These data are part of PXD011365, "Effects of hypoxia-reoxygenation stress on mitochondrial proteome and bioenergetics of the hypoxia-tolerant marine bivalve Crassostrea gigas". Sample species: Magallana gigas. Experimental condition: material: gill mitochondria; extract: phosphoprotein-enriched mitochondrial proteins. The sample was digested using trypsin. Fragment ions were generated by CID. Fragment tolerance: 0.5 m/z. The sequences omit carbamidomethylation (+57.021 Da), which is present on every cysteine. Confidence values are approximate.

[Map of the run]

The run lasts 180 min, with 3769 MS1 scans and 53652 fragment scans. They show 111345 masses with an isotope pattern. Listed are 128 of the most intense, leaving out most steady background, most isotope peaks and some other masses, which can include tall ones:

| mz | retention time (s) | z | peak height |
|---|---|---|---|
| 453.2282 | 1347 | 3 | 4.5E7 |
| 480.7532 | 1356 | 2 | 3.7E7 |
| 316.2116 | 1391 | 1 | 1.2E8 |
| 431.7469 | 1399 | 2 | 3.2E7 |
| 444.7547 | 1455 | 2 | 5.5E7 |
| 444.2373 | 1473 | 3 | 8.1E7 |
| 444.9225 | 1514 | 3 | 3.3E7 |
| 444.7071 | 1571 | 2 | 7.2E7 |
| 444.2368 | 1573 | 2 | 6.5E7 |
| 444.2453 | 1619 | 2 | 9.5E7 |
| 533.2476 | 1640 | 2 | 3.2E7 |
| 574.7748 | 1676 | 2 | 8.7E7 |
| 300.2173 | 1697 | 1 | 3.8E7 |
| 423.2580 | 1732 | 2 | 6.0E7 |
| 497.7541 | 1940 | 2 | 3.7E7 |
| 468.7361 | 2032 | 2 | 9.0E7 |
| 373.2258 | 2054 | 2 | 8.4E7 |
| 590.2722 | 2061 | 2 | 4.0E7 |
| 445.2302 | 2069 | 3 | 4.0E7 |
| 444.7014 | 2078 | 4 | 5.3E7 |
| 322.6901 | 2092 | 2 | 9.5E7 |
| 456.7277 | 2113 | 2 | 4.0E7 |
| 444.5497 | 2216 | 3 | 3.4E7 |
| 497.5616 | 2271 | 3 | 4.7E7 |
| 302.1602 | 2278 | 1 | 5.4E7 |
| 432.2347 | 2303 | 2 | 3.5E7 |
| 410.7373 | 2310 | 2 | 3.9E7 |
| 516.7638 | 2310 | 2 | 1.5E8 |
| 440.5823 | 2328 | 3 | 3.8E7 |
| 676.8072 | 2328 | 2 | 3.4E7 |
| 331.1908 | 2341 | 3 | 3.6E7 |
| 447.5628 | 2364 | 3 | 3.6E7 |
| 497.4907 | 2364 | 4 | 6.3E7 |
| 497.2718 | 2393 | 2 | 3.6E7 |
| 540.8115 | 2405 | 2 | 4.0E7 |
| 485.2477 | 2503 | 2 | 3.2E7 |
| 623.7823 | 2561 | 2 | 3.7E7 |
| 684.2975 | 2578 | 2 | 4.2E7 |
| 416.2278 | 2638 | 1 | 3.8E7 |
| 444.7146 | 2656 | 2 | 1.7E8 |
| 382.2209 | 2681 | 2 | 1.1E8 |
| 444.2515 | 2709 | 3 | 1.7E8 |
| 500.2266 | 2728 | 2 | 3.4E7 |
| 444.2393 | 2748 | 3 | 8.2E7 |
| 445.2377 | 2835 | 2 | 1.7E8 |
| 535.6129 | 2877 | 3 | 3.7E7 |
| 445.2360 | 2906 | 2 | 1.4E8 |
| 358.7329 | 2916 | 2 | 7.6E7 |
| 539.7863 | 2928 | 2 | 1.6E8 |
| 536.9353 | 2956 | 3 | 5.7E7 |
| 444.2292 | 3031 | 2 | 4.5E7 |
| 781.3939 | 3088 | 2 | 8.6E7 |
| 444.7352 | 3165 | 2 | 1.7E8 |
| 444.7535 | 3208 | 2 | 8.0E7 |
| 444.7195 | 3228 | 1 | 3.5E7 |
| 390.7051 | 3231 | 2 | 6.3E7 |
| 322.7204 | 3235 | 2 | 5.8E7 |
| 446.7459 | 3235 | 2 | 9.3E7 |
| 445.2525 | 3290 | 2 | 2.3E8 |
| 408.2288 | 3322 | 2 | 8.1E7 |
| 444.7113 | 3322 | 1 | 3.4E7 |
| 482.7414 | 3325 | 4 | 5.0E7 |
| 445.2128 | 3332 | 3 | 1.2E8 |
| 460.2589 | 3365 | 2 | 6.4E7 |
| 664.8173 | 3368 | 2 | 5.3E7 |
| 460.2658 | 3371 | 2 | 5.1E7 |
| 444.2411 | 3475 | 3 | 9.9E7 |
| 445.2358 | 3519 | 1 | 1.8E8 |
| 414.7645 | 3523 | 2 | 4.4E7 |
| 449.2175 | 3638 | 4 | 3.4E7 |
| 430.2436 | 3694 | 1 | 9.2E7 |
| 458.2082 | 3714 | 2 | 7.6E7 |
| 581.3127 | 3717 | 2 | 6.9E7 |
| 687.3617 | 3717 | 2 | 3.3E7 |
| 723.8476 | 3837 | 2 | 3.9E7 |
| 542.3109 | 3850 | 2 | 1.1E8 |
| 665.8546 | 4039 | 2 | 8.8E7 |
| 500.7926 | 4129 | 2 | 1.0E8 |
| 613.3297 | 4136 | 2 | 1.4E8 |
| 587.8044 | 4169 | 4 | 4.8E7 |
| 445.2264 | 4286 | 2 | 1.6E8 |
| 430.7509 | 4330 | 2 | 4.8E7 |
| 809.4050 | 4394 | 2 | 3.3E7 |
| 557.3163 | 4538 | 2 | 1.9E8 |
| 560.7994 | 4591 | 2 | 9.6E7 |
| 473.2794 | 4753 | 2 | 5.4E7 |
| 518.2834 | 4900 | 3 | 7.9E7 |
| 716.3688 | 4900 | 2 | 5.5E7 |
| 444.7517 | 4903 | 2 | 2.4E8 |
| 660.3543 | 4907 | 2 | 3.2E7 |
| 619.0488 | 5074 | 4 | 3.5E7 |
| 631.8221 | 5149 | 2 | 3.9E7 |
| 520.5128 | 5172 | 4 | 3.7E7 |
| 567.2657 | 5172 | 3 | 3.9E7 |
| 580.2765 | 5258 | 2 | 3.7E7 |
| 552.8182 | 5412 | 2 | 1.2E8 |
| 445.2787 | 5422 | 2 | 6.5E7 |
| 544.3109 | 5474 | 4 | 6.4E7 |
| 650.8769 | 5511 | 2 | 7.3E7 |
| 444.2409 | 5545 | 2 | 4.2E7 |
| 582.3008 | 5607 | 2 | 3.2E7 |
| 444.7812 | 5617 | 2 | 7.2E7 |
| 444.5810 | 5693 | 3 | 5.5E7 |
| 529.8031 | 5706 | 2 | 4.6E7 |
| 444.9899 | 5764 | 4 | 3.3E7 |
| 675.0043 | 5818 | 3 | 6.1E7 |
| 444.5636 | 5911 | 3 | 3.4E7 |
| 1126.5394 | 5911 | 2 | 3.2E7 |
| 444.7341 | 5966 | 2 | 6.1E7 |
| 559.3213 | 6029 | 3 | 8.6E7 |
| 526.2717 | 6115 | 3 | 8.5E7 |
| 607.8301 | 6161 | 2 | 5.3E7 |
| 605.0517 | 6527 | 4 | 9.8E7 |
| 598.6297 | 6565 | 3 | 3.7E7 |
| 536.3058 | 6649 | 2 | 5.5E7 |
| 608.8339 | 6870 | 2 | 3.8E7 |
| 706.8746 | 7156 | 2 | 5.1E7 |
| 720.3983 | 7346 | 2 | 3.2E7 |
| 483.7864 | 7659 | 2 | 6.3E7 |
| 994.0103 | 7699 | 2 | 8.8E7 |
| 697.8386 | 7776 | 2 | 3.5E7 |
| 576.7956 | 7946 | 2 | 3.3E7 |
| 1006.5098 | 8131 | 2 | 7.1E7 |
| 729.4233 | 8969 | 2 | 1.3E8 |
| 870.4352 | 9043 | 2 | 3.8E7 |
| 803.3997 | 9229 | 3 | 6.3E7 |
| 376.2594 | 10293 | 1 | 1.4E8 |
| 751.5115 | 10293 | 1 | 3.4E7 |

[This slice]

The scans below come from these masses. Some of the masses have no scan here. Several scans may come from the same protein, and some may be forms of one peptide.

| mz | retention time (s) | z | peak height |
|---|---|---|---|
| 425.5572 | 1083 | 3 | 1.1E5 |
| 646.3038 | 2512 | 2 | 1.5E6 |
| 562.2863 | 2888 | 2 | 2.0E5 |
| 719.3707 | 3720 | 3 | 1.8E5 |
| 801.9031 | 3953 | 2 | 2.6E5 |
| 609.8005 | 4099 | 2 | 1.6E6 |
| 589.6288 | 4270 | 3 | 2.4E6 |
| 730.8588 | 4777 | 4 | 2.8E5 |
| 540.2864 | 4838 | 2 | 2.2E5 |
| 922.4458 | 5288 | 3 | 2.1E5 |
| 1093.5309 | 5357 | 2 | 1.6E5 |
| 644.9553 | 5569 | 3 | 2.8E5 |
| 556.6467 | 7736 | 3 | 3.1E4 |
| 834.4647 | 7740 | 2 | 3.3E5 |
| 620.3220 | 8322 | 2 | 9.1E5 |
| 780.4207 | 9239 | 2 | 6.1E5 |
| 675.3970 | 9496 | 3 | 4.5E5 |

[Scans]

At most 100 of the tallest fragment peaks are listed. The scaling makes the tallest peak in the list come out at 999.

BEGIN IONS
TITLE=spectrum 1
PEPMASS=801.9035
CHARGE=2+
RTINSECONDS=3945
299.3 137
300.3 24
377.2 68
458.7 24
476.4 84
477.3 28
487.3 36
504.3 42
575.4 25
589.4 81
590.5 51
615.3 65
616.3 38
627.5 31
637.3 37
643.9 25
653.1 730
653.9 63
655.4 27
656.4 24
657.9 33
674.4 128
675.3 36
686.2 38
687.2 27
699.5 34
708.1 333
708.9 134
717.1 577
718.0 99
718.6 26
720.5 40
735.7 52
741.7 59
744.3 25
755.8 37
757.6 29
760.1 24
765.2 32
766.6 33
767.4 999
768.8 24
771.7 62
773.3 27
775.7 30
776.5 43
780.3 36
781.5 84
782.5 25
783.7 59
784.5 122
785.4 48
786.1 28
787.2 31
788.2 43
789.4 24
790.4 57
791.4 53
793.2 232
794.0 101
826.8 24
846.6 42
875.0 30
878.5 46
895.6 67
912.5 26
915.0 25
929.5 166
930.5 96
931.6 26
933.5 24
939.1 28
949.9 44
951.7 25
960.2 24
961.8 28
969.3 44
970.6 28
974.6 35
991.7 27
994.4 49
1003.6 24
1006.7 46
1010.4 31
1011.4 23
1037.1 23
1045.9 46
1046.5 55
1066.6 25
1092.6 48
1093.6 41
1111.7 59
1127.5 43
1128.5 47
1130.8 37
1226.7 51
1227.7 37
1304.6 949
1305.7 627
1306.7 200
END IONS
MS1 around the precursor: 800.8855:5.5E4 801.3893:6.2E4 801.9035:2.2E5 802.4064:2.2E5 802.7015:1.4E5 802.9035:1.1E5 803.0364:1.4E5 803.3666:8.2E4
Candidate: AVQPDYQPDIVTEK [firm, 99%]
Fragment annotation: 299.3 [b3], 377.2 [y3], 476.4 [y4], 477.3 [y4 isotope], 589.4 [y5], 653.1 [y11 2+], 674.4 [b6], 675.3 [b6 isotope], 708.1 [y12-H2O 2+], 717.1 [y12 2+], 784.5 [b7-H2O or y7-NH3], 793.2 [precursor-H2O 2+], 912.5 [y8-NH3], 929.5 [y8], 930.5 [y8 isotope], 1092.6 [y9], 1093.6 [y9 isotope], 1127.5 [b10], 1226.7 [b11], 1227.7 [b11 isotope], 1304.6 [y11], 1305.7 [y11 isotope]

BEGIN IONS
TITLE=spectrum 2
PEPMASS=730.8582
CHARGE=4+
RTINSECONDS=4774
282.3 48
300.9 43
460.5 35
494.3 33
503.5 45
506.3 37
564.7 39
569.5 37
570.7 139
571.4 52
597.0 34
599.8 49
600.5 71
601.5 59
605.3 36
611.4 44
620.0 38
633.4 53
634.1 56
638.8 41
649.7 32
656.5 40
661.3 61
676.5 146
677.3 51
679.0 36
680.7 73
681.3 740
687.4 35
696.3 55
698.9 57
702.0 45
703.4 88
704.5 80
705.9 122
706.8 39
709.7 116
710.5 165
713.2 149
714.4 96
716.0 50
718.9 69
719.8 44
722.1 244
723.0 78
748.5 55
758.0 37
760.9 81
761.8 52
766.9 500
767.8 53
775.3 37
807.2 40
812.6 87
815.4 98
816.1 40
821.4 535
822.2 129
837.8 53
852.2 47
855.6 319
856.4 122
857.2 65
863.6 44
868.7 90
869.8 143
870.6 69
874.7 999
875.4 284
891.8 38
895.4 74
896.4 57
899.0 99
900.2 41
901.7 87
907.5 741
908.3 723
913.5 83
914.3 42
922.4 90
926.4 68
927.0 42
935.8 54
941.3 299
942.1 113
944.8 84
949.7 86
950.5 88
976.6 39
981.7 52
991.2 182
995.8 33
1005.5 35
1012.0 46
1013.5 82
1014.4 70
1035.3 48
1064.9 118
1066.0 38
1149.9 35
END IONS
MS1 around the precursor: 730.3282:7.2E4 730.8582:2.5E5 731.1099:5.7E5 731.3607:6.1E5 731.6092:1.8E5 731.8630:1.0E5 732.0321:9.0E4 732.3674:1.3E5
Candidate: VTVCYGLTETSPVTHQSFPTDPAEKR [firm, 99%]
Fragment annotation: 570.7 [y15 3+], 600.5 [y5], 676.5 [y18 3+], 766.9 [y21 3+], 821.4 [y22 3+], 855.6 [y15 2+], 874.7 [y23 3+], 899.0 [y16 2+], 907.5 [y24 3+], 913.5 [y8], 914.3 [y8 isotope], 949.7 [y17 2+], 1064.9 [y19 2+]

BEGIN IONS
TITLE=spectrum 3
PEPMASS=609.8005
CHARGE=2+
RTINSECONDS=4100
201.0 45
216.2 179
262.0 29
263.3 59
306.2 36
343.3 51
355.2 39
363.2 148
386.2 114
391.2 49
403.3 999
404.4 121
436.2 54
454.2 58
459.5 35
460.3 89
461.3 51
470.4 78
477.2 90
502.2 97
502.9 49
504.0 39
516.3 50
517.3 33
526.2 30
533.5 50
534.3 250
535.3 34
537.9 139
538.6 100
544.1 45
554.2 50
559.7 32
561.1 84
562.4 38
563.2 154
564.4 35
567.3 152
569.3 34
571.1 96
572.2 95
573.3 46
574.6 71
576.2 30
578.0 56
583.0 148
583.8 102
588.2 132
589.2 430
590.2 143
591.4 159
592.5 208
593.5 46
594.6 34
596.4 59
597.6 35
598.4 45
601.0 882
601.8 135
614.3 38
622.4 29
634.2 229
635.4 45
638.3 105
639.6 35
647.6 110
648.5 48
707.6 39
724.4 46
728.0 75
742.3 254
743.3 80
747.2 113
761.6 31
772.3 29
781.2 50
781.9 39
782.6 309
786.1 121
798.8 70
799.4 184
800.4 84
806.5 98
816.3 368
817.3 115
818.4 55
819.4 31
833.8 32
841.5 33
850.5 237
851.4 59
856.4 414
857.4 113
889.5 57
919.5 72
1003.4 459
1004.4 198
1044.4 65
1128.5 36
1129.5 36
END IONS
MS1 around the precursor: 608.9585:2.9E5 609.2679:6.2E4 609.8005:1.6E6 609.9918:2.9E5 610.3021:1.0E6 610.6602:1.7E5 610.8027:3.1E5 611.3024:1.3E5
Candidate: TNFNEPLPMR [firm, 99%]
Fragment annotation: 216.2 [b2], 306.2 [y2], 363.2 [b3], 386.2 [y3-NH3], 403.3 [y3], 404.4 [y3 isotope], 460.3 [b4-NH3], 477.2 [b4], 502.2 [y8 2+], 516.3 [y4], 588.2 [b5-H2O], 589.2 [b5-NH3], 590.2 [b5-NH3 isotope], 601.0 [precursor-H2O 2+], 724.4 [y6-H2O], 742.3 [y6], 743.3 [y6 isotope], 799.4 [b7-NH3], 800.4 [b7-NH3 isotope], 816.3 [b7], 817.3 [b7 isotope], 856.4 [y7], 857.4 [y7 isotope], 1003.4 [y8], 1004.4 [y8 isotope], 1044.4 [b9]

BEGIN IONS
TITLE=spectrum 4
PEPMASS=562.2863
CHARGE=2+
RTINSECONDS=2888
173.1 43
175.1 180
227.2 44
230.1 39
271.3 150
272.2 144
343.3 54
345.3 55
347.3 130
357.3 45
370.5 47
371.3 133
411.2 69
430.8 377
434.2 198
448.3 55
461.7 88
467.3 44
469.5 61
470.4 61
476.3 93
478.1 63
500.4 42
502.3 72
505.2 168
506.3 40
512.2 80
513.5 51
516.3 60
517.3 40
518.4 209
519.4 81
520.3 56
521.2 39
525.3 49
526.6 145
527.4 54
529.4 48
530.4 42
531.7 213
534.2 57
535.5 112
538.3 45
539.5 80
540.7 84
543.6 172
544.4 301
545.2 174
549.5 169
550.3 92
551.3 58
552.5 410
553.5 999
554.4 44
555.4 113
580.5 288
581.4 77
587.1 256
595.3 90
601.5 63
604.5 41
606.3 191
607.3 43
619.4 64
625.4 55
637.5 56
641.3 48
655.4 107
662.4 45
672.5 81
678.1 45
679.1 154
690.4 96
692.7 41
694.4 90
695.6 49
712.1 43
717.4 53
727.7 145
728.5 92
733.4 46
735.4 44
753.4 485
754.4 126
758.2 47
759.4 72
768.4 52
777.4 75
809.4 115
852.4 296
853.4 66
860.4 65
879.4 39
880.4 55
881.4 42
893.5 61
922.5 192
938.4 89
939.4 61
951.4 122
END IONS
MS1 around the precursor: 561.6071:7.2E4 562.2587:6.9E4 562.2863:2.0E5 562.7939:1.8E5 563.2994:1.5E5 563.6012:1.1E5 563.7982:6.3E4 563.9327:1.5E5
Candidate: TAVVFTASGDR [good, 90%]
Fragment annotation: 173.1 [b2], 175.1 [y1], 343.3 [a4], 347.3 [y3], 371.3 [b4], 434.2 [y4], 476.3 [y9 2+], 500.4 [b5-H2O], 505.2 [y5], 506.3 [y5 isotope], 518.4 [b5], 519.4 [b5 isotope], 553.5 [precursor-H2O 2+], 606.3 [y6], 607.3 [y6 isotope], 619.4 [b6], 662.4 [a7], 672.5 [b7-H2O], 690.4 [b7], 735.4 [y7-H2O], 753.4 [y7], 754.4 [y7 isotope], 759.4 [b8-H2O], 777.4 [b8], 852.4 [y8], 853.4 [y8 isotope], 951.4 [y9]

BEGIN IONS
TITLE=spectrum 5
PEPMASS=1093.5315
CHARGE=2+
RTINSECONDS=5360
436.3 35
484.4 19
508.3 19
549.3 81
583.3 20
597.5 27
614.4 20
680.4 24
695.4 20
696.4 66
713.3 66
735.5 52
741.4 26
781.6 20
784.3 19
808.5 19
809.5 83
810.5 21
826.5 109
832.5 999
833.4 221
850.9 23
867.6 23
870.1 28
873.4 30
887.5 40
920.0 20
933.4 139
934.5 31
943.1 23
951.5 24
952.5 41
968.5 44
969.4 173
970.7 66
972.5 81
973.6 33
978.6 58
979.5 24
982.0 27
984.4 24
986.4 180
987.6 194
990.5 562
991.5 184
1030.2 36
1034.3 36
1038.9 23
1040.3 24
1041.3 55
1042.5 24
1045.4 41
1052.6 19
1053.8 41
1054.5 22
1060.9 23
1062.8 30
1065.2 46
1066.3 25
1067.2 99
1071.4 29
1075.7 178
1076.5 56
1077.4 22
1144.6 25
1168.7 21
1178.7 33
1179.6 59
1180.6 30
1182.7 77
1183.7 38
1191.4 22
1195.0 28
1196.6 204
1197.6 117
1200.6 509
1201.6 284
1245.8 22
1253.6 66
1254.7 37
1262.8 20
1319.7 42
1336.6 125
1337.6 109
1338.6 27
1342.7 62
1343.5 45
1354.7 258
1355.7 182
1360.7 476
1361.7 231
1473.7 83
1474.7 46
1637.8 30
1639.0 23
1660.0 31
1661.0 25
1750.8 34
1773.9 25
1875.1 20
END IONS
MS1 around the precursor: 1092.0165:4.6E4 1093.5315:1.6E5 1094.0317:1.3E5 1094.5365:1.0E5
Candidate: VIAENGEICPIGTPGELCTR [firm, 99%]
Fragment annotation: 436.3 [y3], 549.3 [y4], 695.4 [b7-H2O], 696.4 [b7-NH3], 713.3 [b7], 735.5 [y6], 808.5 [b8-H2O], 809.5 [b8-NH3], 810.5 [b8-NH3 isotope], 826.5 [b8], 832.5 [y7], 833.4 [y7 isotope], 887.5 [y16 2+], 933.4 [y8], 934.5 [y8 isotope], 968.5 [b9-H2O], 969.4 [b9-NH3], 972.5 [y9-H2O], 973.6 [y9-H2O isotope], 986.4 [b9], 987.6 [y18 2+], 990.5 [y9], 991.5 [y9 isotope], 1178.7 [b11-H2O], 1179.6 [b11-NH3], 1180.6 [b11-NH3 isotope], 1182.7 [y11-H2O], 1183.7 [y11-H2O isotope], 1196.6 [b11], 1197.6 [b11 isotope], 1200.6 [y11], 1201.6 [y11 isotope], 1253.6 [b12], 1254.7 [b12 isotope], 1336.6 [b13-H2O], 1342.7 [y12-H2O], 1354.7 [b13], 1355.7 [b13 isotope], 1360.7 [y12], 1361.7 [y12 isotope], 1473.7 [y13], 1474.7 [y13 isotope], 1637.8 [b16], 1639.0 [b16 isotope], 1750.8 [b17], 1773.9 [y16]

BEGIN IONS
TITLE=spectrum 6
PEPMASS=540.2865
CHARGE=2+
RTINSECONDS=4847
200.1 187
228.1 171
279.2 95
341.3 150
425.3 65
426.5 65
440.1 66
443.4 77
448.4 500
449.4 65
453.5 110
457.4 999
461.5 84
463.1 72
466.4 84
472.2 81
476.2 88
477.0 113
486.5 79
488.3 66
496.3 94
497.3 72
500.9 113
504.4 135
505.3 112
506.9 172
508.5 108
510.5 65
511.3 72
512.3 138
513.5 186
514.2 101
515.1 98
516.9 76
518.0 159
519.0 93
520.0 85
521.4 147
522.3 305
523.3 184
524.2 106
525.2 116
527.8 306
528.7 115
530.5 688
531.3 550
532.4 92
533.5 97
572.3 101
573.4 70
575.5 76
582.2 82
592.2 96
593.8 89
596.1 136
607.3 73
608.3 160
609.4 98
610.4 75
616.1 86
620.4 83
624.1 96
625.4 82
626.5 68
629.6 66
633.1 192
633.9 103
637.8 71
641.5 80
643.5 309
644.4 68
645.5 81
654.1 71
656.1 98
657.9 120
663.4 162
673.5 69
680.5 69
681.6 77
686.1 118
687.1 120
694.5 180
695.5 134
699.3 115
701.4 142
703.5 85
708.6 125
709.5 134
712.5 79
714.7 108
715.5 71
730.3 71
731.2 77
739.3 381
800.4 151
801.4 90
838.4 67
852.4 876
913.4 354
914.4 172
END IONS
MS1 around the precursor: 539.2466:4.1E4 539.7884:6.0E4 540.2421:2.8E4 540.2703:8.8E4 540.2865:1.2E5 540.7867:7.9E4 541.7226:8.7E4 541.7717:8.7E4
Candidate: NIIMNTFAR [good, 95%]
Fragment annotation: 200.1 [a2], 228.1 [b2], 341.3 [b3], 472.2 [b4], 476.2 [y4-H2O], 608.3 [y5], 739.3 [y6], 852.4 [y7]

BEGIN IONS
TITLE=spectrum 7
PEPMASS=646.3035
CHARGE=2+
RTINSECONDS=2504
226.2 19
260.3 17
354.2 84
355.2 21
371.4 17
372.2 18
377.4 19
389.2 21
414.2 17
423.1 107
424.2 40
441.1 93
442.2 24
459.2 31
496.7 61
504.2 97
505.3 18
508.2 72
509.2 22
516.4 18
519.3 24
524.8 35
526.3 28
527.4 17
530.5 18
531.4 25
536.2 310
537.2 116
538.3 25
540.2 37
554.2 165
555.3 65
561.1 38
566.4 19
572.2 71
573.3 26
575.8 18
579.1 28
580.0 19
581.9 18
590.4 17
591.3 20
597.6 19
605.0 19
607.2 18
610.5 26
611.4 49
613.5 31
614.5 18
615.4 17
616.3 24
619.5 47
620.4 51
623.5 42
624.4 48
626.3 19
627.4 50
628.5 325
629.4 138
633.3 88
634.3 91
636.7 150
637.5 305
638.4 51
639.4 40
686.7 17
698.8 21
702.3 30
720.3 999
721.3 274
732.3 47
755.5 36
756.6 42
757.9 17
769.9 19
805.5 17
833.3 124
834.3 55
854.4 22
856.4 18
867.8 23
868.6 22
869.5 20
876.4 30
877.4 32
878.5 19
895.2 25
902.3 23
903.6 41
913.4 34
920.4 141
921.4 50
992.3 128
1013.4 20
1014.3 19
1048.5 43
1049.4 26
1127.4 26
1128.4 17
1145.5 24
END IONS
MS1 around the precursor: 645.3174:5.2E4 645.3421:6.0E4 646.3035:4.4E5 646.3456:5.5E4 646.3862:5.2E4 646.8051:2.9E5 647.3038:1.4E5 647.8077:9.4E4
Candidate: ENQSISEDEIK [firm, 99%]
Fragment annotation: 354.2 [b3-H2O], 389.2 [y3], 441.1 [b4-H2O], 459.2 [b4], 504.2 [y4], 505.3 [y4 isotope], 554.2 [b5-H2O], 572.2 [b5], 573.3 [b5 isotope], 616.3 [y5-NH3], 633.3 [y5], 637.5 [precursor-H2O 2+], 702.3 [y6-H2O], 720.3 [y6], 721.3 [y6 isotope], 833.3 [y7], 834.3 [y7 isotope], 920.4 [y8], 921.4 [y8 isotope], 1048.5 [y9], 1049.4 [y9 isotope], 1127.4 [b10-H2O]

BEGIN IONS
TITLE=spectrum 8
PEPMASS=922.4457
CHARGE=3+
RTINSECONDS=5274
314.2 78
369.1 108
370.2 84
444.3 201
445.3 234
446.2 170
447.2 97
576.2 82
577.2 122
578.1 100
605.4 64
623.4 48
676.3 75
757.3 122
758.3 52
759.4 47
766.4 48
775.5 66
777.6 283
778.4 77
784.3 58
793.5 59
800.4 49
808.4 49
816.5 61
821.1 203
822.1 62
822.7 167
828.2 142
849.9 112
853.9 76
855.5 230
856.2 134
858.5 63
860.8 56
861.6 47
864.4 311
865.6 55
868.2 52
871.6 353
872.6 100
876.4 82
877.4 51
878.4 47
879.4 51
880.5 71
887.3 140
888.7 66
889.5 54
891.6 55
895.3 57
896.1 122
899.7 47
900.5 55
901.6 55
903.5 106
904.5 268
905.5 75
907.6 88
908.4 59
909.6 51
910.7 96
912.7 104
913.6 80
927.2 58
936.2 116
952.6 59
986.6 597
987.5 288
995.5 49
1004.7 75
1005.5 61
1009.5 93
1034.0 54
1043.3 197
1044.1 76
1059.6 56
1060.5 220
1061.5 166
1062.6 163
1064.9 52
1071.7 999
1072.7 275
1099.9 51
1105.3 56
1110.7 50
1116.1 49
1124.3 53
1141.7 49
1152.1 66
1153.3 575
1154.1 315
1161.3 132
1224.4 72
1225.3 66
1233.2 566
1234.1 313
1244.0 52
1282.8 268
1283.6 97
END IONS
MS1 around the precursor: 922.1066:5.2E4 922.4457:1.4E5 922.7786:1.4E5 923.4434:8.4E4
Candidate: VTVCYGLTETSPVTHQSFPTDPAEK via the M+1 peak [firm, 99%]
Fragment annotation: 444.3 [y4], 605.4 [b5-H2O], 623.4 [b5], 757.3 [y7], 758.3 [y7 isotope], 775.5 [b7-H2O], 777.6 [y14 2+], 793.5 [b7], 821.1 [y15 2+], 855.5 [y23 3+], 871.6 [y16 2+], 876.4 [b8-H2O], 877.4 [b8-H2O isotope], 904.5 [y8], 905.5 [y8 isotope], 936.2 [y17 2+], 986.6 [y18 2+], 1004.7 [b18 2+], 1043.3 [y19 2+], 1071.7 [y20 2+], 1153.3 [y21 2+], 1161.3 [b21 2+], 1233.2 [y22 2+], 1282.8 [y23 2+]

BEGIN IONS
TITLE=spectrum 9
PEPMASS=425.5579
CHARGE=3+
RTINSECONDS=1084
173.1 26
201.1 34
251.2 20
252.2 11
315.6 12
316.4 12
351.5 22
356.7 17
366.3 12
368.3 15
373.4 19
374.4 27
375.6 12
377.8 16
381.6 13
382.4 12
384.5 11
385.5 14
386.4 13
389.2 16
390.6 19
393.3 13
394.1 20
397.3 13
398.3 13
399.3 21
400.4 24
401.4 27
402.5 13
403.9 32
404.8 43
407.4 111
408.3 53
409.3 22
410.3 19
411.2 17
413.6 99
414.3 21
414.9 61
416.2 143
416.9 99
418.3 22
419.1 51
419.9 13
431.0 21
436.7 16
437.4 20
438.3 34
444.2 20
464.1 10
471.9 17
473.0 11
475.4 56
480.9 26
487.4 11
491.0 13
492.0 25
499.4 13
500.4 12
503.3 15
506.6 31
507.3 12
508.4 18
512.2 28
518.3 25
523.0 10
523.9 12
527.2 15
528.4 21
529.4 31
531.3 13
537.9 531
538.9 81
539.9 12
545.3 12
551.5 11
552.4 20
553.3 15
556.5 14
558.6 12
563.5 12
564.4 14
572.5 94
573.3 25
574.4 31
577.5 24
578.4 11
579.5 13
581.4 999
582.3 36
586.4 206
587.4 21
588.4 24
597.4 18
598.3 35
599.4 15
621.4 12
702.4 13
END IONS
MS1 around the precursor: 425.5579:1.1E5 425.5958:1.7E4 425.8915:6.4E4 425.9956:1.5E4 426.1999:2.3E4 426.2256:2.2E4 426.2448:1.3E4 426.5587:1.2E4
Candidate: LSNEEKAENLK [firm, 99%]
Fragment annotation: 173.1 [a2], 201.1 [b2], 374.4 [y3], 407.4 [y7-H2O 2+], 416.2 [y7 2+ or a4], 480.9 [y8 2+], 537.9 [y9 2+], 572.5 [y10-H2O 2+], 574.4 [y5], 581.4 [y10 2+]

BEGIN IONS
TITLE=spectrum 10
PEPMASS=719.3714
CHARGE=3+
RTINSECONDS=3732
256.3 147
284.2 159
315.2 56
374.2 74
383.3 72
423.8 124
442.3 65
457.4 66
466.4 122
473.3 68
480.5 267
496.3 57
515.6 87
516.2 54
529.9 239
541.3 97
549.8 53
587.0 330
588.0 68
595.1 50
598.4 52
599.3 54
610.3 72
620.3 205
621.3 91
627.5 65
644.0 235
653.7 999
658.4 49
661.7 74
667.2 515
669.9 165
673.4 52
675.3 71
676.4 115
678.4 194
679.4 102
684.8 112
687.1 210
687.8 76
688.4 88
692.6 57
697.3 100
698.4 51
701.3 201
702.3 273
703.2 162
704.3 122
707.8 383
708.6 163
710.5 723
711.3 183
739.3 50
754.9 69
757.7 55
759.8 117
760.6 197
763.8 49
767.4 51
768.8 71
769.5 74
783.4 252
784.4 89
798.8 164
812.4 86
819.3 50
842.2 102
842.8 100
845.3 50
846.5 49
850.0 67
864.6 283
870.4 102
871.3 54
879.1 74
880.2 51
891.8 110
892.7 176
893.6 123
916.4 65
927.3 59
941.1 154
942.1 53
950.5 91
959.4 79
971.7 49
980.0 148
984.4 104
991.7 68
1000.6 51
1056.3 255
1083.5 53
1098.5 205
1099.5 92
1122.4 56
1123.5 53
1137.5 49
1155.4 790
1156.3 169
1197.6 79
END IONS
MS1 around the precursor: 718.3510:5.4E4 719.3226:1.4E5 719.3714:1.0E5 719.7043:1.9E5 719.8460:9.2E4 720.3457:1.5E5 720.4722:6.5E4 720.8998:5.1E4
Candidate: GVTLSHHNIVNNSYFVAQR [firm, 99%]
Fragment annotation: 374.2 [y3], 423.8 [b8 2+ or b12-H2O 3+], 473.3 [y4], 480.5 [b9 2+], 529.9 [b10 2+], 549.8 [y9 2+], 587.0 [b11 2+], 599.3 [y10 2+], 620.3 [y5], 621.3 [y5 isotope], 644.0 [b12 2+], 678.4 [b13-H2O 2+], 783.4 [y6], 784.4 [y6 isotope], 842.8 [b15 2+], 846.5 [b8], 850.0 [y14 2+], 870.4 [y7], 871.3 [y7 isotope], 891.8 [b16 2+], 959.4 [b9], 984.4 [y8], 1000.6 [y17 2+], 1098.5 [y9], 1099.5 [y9 isotope], 1197.6 [y10]

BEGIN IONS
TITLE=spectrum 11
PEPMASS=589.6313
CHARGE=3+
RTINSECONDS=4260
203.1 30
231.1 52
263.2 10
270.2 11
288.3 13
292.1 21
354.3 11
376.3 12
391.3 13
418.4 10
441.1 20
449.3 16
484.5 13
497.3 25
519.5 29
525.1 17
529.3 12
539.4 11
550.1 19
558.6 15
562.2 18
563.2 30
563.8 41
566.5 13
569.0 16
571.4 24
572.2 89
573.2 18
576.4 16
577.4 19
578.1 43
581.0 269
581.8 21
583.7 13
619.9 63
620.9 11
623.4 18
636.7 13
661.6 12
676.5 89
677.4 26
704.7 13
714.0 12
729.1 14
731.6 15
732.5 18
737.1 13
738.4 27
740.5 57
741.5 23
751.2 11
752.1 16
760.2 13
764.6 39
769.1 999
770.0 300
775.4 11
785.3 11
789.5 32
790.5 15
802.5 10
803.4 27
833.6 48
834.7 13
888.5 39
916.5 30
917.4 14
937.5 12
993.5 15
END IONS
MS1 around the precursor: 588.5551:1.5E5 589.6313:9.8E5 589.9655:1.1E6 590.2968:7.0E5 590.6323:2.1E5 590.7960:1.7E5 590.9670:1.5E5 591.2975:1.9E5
Candidate: TEGQLAEFTVDKDSVK [firm, 99%]
Fragment annotation: 203.1 [a2], 231.1 [b2], 572.2 [a6], 619.9 [y11 2+], 676.5 [y12 2+], 740.5 [y13 2+], 769.1 [y14 2+], 833.6 [y15 2+]

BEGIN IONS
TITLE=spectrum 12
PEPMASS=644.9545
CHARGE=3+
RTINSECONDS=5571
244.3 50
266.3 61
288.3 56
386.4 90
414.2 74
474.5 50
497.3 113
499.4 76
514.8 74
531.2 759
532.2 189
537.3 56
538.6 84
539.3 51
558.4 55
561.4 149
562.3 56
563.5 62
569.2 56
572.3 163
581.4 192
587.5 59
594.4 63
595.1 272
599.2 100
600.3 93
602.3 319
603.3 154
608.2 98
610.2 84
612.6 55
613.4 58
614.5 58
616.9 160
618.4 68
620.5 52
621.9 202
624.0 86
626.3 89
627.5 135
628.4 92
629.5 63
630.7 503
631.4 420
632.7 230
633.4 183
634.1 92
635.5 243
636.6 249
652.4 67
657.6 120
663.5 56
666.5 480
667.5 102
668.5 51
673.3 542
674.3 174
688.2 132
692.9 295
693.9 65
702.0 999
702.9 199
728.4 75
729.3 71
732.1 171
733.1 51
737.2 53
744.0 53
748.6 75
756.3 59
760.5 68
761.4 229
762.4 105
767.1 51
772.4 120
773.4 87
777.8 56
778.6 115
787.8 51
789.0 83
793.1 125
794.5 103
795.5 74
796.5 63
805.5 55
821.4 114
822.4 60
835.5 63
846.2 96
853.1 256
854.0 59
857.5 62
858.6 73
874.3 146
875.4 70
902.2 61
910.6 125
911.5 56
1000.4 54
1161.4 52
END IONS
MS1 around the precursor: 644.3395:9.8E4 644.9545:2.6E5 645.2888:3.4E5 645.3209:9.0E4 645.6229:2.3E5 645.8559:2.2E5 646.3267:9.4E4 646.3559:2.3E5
Candidate: DFGHFYGSSYVAAPDGSR [good, 90%]
Fragment annotation: 531.2 [y5], 532.2 [y5 isotope], 572.3 [b10-H2O 2+], 581.4 [b10 2+], 602.3 [y6], 603.3 [y6 isotope], 621.9 [b11-H2O 2+], 630.7 [b11 2+], 666.5 [b12 2+], 673.3 [y7], 674.3 [y7 isotope], 692.9 [b13-H2O 2+], 702.0 [b13 2+], 772.4 [y8], 1161.4 [b10]

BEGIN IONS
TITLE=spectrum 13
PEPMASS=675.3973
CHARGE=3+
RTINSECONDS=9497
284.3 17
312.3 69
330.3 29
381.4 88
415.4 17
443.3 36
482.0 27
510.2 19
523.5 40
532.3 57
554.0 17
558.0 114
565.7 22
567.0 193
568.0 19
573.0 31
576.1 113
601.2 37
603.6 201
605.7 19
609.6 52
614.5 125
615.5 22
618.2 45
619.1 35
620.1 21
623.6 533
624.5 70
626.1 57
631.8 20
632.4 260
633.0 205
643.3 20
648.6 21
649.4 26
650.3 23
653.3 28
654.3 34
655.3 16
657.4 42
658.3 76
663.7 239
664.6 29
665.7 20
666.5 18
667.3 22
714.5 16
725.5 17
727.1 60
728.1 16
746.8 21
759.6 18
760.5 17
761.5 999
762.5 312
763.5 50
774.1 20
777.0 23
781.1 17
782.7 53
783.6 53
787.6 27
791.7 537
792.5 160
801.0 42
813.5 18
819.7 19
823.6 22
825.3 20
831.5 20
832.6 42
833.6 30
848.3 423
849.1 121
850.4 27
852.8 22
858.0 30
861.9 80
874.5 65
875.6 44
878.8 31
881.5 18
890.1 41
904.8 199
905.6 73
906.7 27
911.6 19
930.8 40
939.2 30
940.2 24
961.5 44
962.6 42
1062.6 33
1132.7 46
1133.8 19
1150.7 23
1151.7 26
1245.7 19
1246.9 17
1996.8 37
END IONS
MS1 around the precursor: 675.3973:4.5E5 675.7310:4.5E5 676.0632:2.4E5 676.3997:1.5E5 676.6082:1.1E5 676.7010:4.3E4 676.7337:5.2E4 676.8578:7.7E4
Candidate: LHTALLSLLTSIPGFVDVK [firm, 98%]
Fragment annotation: 381.4 [y7 2+], 443.3 [y4-NH3], 482.0 [b9 2+], 567.0 [b11-H2O 2+], 576.1 [b11 2+], 623.6 [b12-H2O 2+], 632.4 [b12 2+], 649.4 [b6], 761.5 [y7], 762.5 [y7 isotope], 823.6 [b16-H2O 2+], 832.6 [b16 2+], 874.5 [y8], 875.6 [y8 isotope], 890.1 [b17 2+], 961.5 [y9], 1062.6 [y10], 1132.7 [b11-H2O], 1133.8 [b11-H2O isotope], 1150.7 [b11]

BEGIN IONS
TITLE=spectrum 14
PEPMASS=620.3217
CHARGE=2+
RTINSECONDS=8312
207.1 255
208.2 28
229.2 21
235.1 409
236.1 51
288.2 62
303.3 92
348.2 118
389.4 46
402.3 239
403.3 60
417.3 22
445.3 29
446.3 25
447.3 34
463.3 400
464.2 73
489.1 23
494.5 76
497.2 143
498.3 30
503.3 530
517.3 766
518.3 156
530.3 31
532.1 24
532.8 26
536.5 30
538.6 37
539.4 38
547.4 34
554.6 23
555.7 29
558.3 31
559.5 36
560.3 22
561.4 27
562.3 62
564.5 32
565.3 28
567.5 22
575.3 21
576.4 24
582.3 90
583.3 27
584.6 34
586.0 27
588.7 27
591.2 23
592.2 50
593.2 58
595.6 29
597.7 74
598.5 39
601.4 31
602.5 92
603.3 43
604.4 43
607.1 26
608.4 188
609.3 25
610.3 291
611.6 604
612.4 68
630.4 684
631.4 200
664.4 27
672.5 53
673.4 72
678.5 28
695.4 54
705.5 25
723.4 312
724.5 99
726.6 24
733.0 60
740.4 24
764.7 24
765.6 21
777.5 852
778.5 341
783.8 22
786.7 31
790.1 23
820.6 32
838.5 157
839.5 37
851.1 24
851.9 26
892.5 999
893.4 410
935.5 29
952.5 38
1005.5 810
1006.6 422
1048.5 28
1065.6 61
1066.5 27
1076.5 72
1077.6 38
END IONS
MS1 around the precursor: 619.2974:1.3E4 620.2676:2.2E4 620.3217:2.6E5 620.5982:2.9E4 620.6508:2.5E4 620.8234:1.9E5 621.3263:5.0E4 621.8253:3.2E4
Candidate: YALDFLDNLR [firm, 99%]
Fragment annotation: 207.1 [a2], 235.1 [b2], 288.2 [y2], 348.2 [b3], 402.3 [y3], 403.3 [y3 isotope], 445.3 [b4-H2O], 463.3 [b4], 464.2 [b4 isotope], 503.3 [y8 2+], 517.3 [y4], 518.3 [y4 isotope], 582.3 [a5], 592.2 [b5-H2O], 610.3 [b5], 611.6 [precursor-H2O 2+], 630.4 [y5], 631.4 [y5 isotope], 705.5 [b6-H2O], 723.4 [b6], 724.5 [b6 isotope], 777.5 [y6], 778.5 [y6 isotope], 838.5 [b7], 839.5 [b7 isotope], 892.5 [y7], 893.4 [y7 isotope], 935.5 [b8-NH3], 952.5 [b8], 1005.5 [y8], 1006.6 [y8 isotope], 1048.5 [b9-NH3], 1065.6 [b9], 1066.5 [b9 isotope], 1076.5 [y9], 1077.6 [y9 isotope]

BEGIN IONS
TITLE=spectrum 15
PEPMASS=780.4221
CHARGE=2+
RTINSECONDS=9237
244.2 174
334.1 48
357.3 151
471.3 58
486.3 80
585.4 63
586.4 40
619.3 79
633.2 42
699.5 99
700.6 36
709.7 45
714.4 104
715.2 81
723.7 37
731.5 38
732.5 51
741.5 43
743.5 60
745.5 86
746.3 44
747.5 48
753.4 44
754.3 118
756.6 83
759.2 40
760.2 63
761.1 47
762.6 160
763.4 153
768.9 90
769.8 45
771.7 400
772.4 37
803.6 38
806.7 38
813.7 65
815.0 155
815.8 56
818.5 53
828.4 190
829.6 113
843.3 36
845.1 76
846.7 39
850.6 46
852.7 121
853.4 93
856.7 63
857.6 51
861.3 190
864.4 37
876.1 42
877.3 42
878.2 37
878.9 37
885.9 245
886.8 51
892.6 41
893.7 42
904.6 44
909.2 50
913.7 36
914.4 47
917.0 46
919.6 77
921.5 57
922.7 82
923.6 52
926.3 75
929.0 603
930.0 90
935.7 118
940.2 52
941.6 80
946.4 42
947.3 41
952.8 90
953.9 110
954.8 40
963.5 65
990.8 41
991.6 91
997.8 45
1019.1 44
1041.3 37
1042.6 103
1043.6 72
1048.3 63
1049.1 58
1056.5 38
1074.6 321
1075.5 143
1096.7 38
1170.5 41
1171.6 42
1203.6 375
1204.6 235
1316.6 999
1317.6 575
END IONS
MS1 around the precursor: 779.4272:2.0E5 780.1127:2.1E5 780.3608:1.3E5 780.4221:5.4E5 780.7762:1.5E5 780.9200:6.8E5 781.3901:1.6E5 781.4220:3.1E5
Candidate: (ac)-SFLQTLENVELPK [firm, 99%]
Fragment annotation: 244.2 [y2], 357.3 [y3], 486.3 [y4], 585.4 [y5], 619.3 [b5], 699.5 [y6], 700.6 [y6 isotope], 714.4 [b6-H2O], 732.5 [b6], 771.7 [precursor-H2O 2+], 828.4 [y7], 829.6 [y7 isotope], 861.3 [b7], 941.6 [y8], 1042.6 [y9], 1043.6 [y9 isotope], 1056.5 [b9-H2O], 1074.6 [b9], 1075.5 [b9 isotope], 1170.5 [y10], 1203.6 [b10], 1204.6 [b10 isotope], 1316.6 [b11], 1317.6 [b11 isotope]

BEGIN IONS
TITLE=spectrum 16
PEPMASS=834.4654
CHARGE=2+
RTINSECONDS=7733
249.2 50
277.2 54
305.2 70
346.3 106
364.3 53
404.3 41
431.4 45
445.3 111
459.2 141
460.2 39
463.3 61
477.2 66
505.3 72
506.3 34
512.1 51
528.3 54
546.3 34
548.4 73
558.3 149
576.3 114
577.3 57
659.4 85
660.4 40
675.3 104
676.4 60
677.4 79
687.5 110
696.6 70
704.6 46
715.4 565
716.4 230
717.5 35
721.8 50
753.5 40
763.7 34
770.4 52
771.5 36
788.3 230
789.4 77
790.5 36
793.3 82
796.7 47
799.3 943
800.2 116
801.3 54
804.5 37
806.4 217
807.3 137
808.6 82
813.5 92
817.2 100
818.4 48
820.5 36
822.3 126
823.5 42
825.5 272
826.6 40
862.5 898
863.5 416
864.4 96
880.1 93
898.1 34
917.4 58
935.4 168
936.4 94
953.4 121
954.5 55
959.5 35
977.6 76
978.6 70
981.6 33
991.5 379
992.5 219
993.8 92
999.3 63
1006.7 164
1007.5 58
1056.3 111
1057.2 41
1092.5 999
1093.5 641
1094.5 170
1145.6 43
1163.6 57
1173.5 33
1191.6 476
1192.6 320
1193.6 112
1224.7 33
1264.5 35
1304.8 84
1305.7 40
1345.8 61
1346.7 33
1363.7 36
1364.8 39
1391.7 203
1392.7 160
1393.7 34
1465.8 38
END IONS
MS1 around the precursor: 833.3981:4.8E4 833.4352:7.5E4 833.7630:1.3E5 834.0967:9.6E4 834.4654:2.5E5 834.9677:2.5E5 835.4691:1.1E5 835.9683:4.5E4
Candidate: YISIVTEFPLTVTGK [firm, 99%]
Fragment annotation: 249.2 [a2], 277.2 [b2], 305.2 [y3], 346.3 [b3-H2O], 459.2 [b4-H2O], 477.2 [b4], 505.3 [y5], 548.4 [a5], 558.3 [b5-H2O], 576.3 [b5], 577.3 [b5 isotope], 659.4 [b6-H2O], 660.4 [b6-H2O isotope], 677.4 [b6], 687.5 [y13-H2O 2+], 715.4 [y7], 716.4 [y7 isotope], 788.3 [b7-H2O], 789.4 [b7-H2O isotope], 806.4 [b7], 807.3 [b7 isotope], 825.5 [precursor-H2O 2+], 862.5 [y8], 863.5 [y8 isotope], 935.4 [b8-H2O], 936.4 [b8-H2O isotope], 953.4 [b8], 954.5 [b8 isotope], 991.5 [y9], 992.5 [y9 isotope], 1092.5 [y10], 1093.5 [y10 isotope], 1145.6 [b10-H2O], 1163.6 [b10], 1173.5 [y11-H2O], 1191.6 [y11], 1192.6 [y11 isotope], 1264.5 [b11], 1304.8 [y12], 1305.7 [y12 isotope], 1345.8 [b12-H2O], 1346.7 [b12-H2O isotope], 1363.7 [b12], 1391.7 [y13], 1392.7 [y13 isotope]

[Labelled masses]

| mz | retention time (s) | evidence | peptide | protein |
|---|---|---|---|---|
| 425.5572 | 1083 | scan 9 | LSNEEKAENLK | Large ribosomal subunit protein mL64 (A0A8W8P1W0) |
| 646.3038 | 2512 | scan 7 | ENQSISEDEIK | Medium-chain acyl-CoA ligase ACSF2, mitochondrial (K1R4C4) |
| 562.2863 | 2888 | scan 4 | TAVVFTASGDR | Medium-chain acyl-CoA ligase ACSF2, mitochondrial (K1R4C4) |
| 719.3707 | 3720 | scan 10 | GVTLSHHNIVNNSYFVAQR | Medium-chain acyl-CoA ligase ACSF2, mitochondrial (K1R4C4) |
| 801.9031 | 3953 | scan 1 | AVQPDYQPDIVTEK | a variant or close relative of Beta-ureidopropionase (A0A8W8JXS5) |
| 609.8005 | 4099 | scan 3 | TNFNEPLPMR | NADH dehydrogenase [ubiquinone] 1 beta subcomplex subunit 8, mitochondrial (A0A8W8MIZ3) |
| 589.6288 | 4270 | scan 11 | TEGQLAEFTVDKDSVK | Uncharacterized protein (A0A8W8NIT9) |
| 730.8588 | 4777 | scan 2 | VTVCYGLTETSPVTHQSFPTDPAEKR | Medium-chain acyl-CoA ligase ACSF2, mitochondrial (K1R4C4) |
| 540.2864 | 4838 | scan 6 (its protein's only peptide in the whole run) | NIIMNTFAR | Uncharacterized protein (A0A8W8JAQ8) (rests on one peptide) |
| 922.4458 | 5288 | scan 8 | VTVCYGLTETSPVTHQSFPTDPAEK via the M+1 peak | Medium-chain acyl-CoA ligase ACSF2, mitochondrial (K1R4C4) |
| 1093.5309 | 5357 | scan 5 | VIAENGEICPIGTPGELCTR | Medium-chain acyl-CoA ligase ACSF2, mitochondrial (K1R4C4) |
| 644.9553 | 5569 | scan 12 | DFGHFYGSSYVAAPDGSR | Beta-ureidopropionase (A0A8W8JXS5) |
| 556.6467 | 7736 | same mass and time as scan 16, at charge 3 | YISIVTEFPLTVTGK | Medium-chain acyl-CoA ligase ACSF2, mitochondrial (K1R4C4) |
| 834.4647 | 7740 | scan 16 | YISIVTEFPLTVTGK | Medium-chain acyl-CoA ligase ACSF2, mitochondrial (K1R4C4) |
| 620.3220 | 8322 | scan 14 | YALDFLDNLR | Uncharacterized protein (A0A8W8NIT9) |
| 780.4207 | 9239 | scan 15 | (ac)-SFLQTLENVELPK | CABIT domain-containing protein (A0A8W8IG18) |
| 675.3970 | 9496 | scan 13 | LHTALLSLLTSIPGFVDVK | Uncharacterized protein (A0A8W8NIT9) |

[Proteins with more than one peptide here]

- Scans 1 and 12: 2 peptides of Beta-ureidopropionase (A0A8W8JXS5, Magallana gigas) or of its close relatives.
- Scans 2, 4, 5, 7, 8, 10 and 16: 7 peptides of Medium-chain acyl-CoA ligase ACSF2, mitochondrial (CGI_10015331, K1R4C4, Magallana gigas). These scans cover residues 78-88, 261-279, 390-415, 430-449, 545-555 and 570-584 of its 606 residues.
- Scans 11, 13 and 14: 3 peptides of Uncharacterized protein (A0A8W8NIT9, Magallana gigas). These scans cover residues 44-53, 1413-1431 and 1468-1483 of its 1608 residues.